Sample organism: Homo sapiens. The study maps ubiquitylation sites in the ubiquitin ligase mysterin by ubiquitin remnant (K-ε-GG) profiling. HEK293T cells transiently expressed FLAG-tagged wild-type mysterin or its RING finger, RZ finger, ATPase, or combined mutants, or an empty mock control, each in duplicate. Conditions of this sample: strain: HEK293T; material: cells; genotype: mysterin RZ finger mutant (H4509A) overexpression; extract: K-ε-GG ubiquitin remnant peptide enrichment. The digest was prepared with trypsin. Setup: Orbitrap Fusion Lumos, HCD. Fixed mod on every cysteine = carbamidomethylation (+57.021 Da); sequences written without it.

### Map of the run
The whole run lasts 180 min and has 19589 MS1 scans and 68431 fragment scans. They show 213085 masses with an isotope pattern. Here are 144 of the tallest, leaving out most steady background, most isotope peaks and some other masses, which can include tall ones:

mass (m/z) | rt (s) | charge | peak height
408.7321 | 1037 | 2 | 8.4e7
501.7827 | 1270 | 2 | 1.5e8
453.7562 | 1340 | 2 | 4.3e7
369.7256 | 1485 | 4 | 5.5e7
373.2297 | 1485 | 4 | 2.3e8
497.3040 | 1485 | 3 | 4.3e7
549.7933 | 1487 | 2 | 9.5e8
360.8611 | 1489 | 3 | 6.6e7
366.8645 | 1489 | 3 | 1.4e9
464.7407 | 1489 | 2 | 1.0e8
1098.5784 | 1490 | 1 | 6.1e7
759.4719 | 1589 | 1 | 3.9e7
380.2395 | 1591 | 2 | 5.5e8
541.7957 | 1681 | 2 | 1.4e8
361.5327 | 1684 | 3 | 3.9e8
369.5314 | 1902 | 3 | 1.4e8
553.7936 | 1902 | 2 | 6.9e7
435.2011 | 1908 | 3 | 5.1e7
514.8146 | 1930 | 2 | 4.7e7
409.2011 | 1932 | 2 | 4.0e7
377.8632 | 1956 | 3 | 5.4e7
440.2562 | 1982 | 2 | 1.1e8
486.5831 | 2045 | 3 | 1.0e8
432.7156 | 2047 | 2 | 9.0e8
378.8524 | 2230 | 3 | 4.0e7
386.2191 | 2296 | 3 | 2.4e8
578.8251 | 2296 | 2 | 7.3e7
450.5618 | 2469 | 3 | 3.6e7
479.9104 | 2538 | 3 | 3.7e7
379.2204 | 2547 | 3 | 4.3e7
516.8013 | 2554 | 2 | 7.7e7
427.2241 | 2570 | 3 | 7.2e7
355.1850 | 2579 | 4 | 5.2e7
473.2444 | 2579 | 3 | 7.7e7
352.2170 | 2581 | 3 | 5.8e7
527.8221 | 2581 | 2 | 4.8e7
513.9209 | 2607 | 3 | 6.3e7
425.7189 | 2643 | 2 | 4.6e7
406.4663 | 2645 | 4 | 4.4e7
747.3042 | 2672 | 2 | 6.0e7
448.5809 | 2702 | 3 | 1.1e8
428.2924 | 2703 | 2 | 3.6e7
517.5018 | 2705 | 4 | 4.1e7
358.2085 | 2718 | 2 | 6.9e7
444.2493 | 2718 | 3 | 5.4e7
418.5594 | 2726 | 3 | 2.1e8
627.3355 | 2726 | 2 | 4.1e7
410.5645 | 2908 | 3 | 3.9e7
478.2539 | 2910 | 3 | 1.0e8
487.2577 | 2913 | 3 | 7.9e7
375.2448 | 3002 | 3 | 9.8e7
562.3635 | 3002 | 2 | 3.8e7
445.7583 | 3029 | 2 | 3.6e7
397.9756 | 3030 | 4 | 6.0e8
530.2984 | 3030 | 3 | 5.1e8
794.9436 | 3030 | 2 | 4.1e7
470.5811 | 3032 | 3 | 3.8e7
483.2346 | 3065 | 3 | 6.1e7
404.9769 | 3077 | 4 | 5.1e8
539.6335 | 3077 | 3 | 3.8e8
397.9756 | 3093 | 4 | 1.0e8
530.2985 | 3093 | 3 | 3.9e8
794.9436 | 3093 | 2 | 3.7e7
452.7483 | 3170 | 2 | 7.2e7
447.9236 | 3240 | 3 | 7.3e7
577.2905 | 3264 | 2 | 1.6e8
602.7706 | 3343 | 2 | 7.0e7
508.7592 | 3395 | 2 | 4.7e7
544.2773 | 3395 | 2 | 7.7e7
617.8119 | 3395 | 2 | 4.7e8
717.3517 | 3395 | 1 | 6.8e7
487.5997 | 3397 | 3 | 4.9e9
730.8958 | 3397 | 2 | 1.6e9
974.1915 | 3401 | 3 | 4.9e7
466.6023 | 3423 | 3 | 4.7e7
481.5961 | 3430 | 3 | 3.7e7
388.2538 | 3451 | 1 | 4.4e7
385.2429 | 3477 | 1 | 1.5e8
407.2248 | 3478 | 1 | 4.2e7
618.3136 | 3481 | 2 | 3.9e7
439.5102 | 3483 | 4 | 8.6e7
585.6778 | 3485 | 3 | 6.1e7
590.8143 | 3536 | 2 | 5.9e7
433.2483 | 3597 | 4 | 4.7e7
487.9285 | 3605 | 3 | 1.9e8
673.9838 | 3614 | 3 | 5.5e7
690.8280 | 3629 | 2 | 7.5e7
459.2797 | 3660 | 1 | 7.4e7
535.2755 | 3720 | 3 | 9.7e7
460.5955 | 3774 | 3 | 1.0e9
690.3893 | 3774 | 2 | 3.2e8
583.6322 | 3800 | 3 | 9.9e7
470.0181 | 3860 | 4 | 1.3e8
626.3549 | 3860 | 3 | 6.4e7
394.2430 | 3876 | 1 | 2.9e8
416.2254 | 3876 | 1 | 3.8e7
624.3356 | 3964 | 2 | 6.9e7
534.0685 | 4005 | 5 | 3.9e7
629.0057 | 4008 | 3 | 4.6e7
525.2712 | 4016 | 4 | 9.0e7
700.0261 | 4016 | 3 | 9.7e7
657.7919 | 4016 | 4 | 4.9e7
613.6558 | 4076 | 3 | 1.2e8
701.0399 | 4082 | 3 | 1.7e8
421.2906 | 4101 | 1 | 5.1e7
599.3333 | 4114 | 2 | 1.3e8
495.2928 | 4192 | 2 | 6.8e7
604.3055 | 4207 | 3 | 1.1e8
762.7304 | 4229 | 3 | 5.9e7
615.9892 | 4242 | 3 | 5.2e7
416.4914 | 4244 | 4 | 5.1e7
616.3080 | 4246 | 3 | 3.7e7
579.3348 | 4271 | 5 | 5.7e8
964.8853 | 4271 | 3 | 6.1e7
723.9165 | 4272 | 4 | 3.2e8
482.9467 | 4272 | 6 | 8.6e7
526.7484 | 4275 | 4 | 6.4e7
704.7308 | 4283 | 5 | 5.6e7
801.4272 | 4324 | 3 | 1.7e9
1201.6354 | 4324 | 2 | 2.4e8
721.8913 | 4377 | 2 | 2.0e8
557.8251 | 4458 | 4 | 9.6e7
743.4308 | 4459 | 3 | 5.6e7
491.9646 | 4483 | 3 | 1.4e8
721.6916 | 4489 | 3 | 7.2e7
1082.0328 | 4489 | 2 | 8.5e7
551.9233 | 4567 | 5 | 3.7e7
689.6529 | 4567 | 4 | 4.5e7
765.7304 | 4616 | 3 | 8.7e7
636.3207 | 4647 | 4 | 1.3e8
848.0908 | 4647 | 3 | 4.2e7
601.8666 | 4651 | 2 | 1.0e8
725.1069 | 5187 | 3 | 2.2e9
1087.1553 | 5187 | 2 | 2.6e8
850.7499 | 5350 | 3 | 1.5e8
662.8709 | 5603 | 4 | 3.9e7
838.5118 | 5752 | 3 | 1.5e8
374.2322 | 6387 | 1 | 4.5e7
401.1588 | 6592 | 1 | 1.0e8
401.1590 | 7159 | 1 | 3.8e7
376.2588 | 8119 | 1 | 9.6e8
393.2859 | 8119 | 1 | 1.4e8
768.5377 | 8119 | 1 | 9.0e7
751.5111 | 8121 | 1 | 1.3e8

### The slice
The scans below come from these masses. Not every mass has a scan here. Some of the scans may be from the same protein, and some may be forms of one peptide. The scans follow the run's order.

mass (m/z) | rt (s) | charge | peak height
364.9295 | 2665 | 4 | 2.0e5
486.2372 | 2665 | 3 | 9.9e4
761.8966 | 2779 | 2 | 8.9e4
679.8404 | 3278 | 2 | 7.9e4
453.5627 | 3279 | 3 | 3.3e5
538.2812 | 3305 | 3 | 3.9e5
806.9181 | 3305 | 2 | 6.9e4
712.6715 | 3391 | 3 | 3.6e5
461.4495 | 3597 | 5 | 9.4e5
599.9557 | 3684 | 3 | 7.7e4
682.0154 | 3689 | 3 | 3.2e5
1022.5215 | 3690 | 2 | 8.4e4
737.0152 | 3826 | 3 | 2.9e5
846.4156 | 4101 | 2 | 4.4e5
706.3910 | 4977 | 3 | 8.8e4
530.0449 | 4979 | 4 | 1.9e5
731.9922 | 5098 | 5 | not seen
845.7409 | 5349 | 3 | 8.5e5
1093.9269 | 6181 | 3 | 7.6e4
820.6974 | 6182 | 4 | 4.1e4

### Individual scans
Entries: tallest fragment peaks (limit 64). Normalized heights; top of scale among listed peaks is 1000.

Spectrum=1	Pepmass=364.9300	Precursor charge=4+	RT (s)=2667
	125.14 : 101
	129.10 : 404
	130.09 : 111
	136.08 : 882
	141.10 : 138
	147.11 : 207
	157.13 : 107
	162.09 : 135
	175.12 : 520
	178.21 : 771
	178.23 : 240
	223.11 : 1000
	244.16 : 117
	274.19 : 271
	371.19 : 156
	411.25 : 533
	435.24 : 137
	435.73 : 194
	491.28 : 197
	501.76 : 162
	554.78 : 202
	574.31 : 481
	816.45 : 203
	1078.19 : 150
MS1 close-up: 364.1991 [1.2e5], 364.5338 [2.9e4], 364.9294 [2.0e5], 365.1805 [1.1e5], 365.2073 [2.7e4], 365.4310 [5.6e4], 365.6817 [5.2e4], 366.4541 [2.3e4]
Leading candidate: FSYDQK[GG]YHVR [very high, 99%]
Matched peaks:
Y immonium 136.08
y1 175.12
y2 274.19
y3 411.25
y4 574.31
y5 816.45

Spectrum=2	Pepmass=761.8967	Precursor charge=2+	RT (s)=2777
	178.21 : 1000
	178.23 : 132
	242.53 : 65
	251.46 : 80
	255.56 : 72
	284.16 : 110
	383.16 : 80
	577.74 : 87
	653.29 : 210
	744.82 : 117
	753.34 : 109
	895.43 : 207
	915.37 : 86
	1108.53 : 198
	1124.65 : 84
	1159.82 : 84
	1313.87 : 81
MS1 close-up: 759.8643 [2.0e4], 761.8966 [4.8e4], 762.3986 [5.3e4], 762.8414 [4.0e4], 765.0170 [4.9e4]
Leading candidate: LTSLNVK[GG]YNNDK [high, 90%]
Matched peaks:
b3-H2O 284.16
y5 653.29
y6 895.43
y8 1108.53

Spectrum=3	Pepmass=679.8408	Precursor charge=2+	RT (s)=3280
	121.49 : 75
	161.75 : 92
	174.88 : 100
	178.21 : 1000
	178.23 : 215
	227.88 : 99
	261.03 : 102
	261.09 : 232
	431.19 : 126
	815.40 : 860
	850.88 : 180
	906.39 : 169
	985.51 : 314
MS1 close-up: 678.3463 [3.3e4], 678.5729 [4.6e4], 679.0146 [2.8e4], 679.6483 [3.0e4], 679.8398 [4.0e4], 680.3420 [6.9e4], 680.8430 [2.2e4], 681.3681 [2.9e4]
Leading candidate: MEIGLPDEK[GG]GR [high, 90%]
Matched peaks:
b2 261.09
b4 431.19
y6 815.40
y8 985.51

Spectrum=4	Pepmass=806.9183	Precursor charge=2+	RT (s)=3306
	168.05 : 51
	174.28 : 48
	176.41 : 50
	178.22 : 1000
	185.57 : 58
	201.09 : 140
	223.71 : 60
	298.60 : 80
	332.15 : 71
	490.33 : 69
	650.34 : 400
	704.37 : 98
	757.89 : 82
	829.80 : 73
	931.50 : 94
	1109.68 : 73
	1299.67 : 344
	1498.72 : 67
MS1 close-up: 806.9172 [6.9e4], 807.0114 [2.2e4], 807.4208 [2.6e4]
Leading candidate: EALPDGVNISK[GG]EAR [high, 90%]
Matched peaks:
b2 201.09
y11²⁺ 650.34
y5 704.37
y7 931.50
y11 1299.67

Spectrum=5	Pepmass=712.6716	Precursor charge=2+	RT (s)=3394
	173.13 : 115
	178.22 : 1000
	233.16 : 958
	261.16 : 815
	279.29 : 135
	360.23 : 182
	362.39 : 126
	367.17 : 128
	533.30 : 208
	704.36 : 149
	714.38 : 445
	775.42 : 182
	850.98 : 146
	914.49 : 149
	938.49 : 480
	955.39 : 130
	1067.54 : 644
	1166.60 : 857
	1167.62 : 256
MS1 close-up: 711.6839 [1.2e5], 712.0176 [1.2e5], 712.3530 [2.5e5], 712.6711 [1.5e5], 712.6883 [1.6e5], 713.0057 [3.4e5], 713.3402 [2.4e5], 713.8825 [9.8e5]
Leading candidate: none found

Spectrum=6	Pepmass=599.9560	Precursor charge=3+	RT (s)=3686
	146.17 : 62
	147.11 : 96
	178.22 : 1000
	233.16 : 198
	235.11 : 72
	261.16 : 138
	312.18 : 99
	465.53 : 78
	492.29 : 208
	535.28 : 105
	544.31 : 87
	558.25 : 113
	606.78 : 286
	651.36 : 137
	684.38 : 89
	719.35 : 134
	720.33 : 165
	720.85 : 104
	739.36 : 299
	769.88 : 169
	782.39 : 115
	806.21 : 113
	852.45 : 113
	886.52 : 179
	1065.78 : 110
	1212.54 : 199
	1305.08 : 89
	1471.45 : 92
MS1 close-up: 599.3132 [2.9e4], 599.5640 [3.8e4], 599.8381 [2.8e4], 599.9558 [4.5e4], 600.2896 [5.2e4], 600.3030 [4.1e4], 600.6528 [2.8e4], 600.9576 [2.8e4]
Leading candidate: ICSPDK[GG]MIGFSETAK [high, 90%]
Matched peaks:
y1 147.11
y5 535.28
y12²⁺ 719.35
y7 739.36
y8 852.45

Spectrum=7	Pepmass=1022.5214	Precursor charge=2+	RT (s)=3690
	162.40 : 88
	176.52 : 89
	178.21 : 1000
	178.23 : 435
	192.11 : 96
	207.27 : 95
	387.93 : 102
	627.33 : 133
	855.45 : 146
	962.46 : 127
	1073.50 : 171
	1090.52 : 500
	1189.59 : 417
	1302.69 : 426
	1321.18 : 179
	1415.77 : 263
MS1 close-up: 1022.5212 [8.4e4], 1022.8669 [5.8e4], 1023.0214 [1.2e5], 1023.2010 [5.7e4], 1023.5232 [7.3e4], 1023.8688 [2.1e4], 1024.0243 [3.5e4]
Leading candidate: VLDDGELLVQQTK[GG]NSDR [high, 90%]
Matched peaks:
b8 855.45
y7 962.46
y8-NH3 1073.50
y8 1090.52
y9 1189.59
y11 1415.77

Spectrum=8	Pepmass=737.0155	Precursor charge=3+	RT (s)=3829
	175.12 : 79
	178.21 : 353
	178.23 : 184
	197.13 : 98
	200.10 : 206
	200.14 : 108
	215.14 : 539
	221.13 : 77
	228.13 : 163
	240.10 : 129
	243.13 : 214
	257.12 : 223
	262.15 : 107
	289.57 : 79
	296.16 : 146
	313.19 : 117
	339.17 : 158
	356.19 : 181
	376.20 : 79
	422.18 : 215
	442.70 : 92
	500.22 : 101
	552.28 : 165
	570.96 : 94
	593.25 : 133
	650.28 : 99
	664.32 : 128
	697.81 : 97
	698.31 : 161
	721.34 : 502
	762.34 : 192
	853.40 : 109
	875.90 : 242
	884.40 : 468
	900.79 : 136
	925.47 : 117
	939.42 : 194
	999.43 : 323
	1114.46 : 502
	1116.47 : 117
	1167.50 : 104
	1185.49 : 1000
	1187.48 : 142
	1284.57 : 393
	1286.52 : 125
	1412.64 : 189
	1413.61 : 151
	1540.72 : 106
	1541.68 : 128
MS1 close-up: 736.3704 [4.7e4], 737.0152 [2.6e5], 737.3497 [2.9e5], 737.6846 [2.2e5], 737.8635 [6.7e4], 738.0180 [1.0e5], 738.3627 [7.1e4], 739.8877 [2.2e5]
Leading candidate: ELAQQVQQVADDYGK[GG]CSR [very high, 99%]
Matched peaks:
y1 175.12
internal AQ 200.10
internal QV-CO 200.14
a2 215.14
internal QV 228.13
b2 243.13
internal QQ 257.12
y2 262.15
b3-H2O 296.16
internal LAQ 313.19
internal QQV 356.19
y3 422.18
y6²⁺ 442.70
y7²⁺ 500.22
b5-H2O 552.28
y9²⁺ 593.25
y4 664.32
y11-H2O²⁺ 697.81
y11-NH3²⁺ 698.31
y5 721.34
y12-NH3²⁺ 762.34
y14-NH3²⁺ 875.90
y6 884.40
b8 925.47
y15-H2O²⁺ 939.42
y7 999.43
y8 1114.46
y9-H2O 1167.50
y9 1185.49
y10 1284.57
y11 1412.64

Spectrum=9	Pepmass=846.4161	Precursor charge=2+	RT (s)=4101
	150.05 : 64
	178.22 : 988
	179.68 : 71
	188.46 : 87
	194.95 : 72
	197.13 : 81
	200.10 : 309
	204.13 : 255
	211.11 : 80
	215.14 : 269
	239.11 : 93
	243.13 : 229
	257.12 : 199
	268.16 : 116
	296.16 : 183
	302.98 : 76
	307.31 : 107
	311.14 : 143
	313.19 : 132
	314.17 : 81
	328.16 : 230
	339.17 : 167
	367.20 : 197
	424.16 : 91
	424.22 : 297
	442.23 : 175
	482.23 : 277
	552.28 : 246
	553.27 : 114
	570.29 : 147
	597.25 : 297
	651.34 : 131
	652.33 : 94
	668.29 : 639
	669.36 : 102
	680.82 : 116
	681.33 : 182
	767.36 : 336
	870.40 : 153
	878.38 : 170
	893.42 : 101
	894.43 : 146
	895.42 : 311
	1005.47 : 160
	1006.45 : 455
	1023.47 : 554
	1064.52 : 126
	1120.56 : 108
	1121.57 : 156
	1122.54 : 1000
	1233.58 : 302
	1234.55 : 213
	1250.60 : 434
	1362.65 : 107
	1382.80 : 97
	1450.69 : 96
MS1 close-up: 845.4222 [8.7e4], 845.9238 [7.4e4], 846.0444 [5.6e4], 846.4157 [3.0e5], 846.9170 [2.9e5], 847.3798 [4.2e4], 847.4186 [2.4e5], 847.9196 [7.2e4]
Compared with scan 8, the neutral mass is about 517.21 Da lighter. Recurring here: that scan's b2. Moved by the same mass: scan 8's y5 to 204.13 (y2 here), y6 to 367.20 (y3 here), y7 to 482.23 (y4 here), y8 to 597.25 (y5 here), y9 to 668.29 (y6 here).
Leading candidate: ELAQQVQQVADDYGK [very high, 99%]
Matched peaks:
internal AQ 200.10
y2 204.13
a2 215.14
b2 243.13
internal QQ 257.12
b3-H2O 296.16
internal LAQ 313.19
b3 314.17
internal AQQ 328.16
y3 367.20
b4-H2O 424.22
b4 442.23
y4 482.23
b5-H2O 552.28
b5 570.29
y5 597.25
b6-H2O 651.34
b6-NH3 652.33
y6 668.29
b6 669.36
y12-H2O²⁺ 680.82
y12-NH3²⁺ 681.33
y7 767.36
y8-NH3 878.38
y8 895.42
y9-H2O 1005.47
y9-NH3 1006.45
y9 1023.47
y10 1122.54
y11-NH3 1233.58
y11 1250.60

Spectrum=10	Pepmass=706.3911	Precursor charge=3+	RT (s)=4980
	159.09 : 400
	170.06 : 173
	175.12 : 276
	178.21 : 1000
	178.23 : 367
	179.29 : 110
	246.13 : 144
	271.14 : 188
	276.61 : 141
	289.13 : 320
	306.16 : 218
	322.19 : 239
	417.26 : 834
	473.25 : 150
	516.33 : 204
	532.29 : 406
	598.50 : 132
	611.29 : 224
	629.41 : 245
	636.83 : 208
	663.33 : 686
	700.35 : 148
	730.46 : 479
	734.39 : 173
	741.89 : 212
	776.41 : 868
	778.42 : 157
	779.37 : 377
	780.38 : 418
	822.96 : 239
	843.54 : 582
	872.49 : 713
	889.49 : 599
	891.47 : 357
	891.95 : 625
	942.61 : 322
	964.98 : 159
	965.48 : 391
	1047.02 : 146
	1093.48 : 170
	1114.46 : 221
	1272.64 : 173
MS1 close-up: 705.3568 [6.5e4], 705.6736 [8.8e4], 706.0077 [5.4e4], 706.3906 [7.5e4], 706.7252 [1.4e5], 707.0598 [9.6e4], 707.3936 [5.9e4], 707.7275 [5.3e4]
Leading candidate: MK[GG]VACITEQVLTLVNKR [very high, 99%]
Matched peaks:
y1 175.12
y3 417.26
b3 473.25
y4 516.33
y5 629.41
y6 730.46
y14²⁺ 822.96
y7 843.54
y15²⁺ 872.49
y8 942.61

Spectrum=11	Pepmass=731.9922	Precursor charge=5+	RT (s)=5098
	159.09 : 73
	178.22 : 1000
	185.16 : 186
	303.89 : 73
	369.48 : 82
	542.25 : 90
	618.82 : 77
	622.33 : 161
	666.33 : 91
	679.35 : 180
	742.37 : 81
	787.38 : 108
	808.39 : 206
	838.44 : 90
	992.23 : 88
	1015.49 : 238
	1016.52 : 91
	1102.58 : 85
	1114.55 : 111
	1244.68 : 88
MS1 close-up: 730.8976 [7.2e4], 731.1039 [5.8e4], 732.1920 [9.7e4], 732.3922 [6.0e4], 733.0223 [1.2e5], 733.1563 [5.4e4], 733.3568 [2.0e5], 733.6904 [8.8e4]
Leading candidate: VLDDGELLVQQTK[GG]NSDRTPLVSVLLEGPPHSGK [low, 60%] or other [low, 40%]
Matched peaks:
a2 185.16
y6 622.33
y7 679.35
b7 742.37
y8 808.39

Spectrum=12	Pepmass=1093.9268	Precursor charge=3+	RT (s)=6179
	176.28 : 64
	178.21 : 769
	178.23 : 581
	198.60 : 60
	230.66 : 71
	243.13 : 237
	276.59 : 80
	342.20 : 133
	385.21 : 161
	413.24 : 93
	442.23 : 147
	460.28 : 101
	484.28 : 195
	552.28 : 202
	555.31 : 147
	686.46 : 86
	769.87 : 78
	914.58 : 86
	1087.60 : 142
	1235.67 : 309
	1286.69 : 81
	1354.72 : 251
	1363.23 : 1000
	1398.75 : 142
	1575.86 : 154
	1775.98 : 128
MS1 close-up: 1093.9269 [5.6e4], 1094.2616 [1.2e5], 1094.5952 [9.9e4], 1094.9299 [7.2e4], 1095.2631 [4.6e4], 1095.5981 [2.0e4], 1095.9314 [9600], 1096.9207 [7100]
Leading candidate: LEVAAAPGTPAQPVAMSLSADK[GG]FQVLLAELK [high, 85%] or other [very low, 15%]
Matched peaks:
b2 243.13
b3 342.20
b4 413.24
y4 460.28
b5 484.28
internal PGTPAQ 552.28
b6 555.31
y6 686.46
y19²⁺ 1087.60
y22²⁺ 1235.67
y25-NH3²⁺ 1354.72
y25²⁺ 1363.23
y26²⁺ 1398.75
y13 1575.86
y15 1775.98

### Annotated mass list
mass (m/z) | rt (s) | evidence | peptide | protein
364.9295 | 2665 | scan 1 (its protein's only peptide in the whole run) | FSYDQK[GG]YHVR | USP38 (rests on one peptide)
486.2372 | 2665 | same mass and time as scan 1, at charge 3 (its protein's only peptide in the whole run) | FSYDQK[GG]YHVR | USP38 (rests on one peptide)
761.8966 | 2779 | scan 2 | LTSLNVK[GG]YNNDK | PTBP1 (or a close relative)
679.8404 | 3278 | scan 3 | MEIGLPDEK[GG]GR | NSF
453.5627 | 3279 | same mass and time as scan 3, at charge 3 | MEIGLPDEK[GG]GR | NSF
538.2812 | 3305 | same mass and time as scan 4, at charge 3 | EALPDGVNISK[GG]EAR | POLE3
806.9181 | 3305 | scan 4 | EALPDGVNISK[GG]EAR | POLE3
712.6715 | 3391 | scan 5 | unlabelled | -
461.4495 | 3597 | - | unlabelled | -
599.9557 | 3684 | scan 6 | ICSPDK[GG]MIGFSETAK | NSF
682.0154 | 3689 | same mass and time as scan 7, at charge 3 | VLDDGELLVQQTK[GG]NSDR | NSF
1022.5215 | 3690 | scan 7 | VLDDGELLVQQTK[GG]NSDR | NSF
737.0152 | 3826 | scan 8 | ELAQQVQQVADDYGK[GG]CSR | DDX17
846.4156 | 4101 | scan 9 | ELAQQVQQVADDYGK | DDX17
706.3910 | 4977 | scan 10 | MK[GG]VACITEQVLTLVNKR | RPN1
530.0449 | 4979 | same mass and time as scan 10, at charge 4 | MK[GG]VACITEQVLTLVNKR | RPN1
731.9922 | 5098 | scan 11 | VLDDGELLVQQTK[GG]NSDRTPLVSVLLEGPPHSGK (uncertain) | NSF, if the peptide is right
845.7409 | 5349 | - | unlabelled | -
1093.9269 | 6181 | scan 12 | LEVAAAPGTPAQPVAMSLSADK[GG]FQVLLAELK | COMMD4
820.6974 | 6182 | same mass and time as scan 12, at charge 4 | LEVAAAPGTPAQPVAMSLSADK[GG]FQVLLAELK | COMMD4

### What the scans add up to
- Scans 3, 6 and 7: 3 peptides of Vesicle-fusing ATPase (NSF, P46459). These scans cover residues 393-403, 517-533 and 567-581 of its 744 residues. Scan 11 may belong here too.
- Scans 8 and 9: 2 peptides of Probable ATP-dependent RNA helicase DDX17 (DDX17, Q92841). These scans cover residues 255-272 of its 729 residues.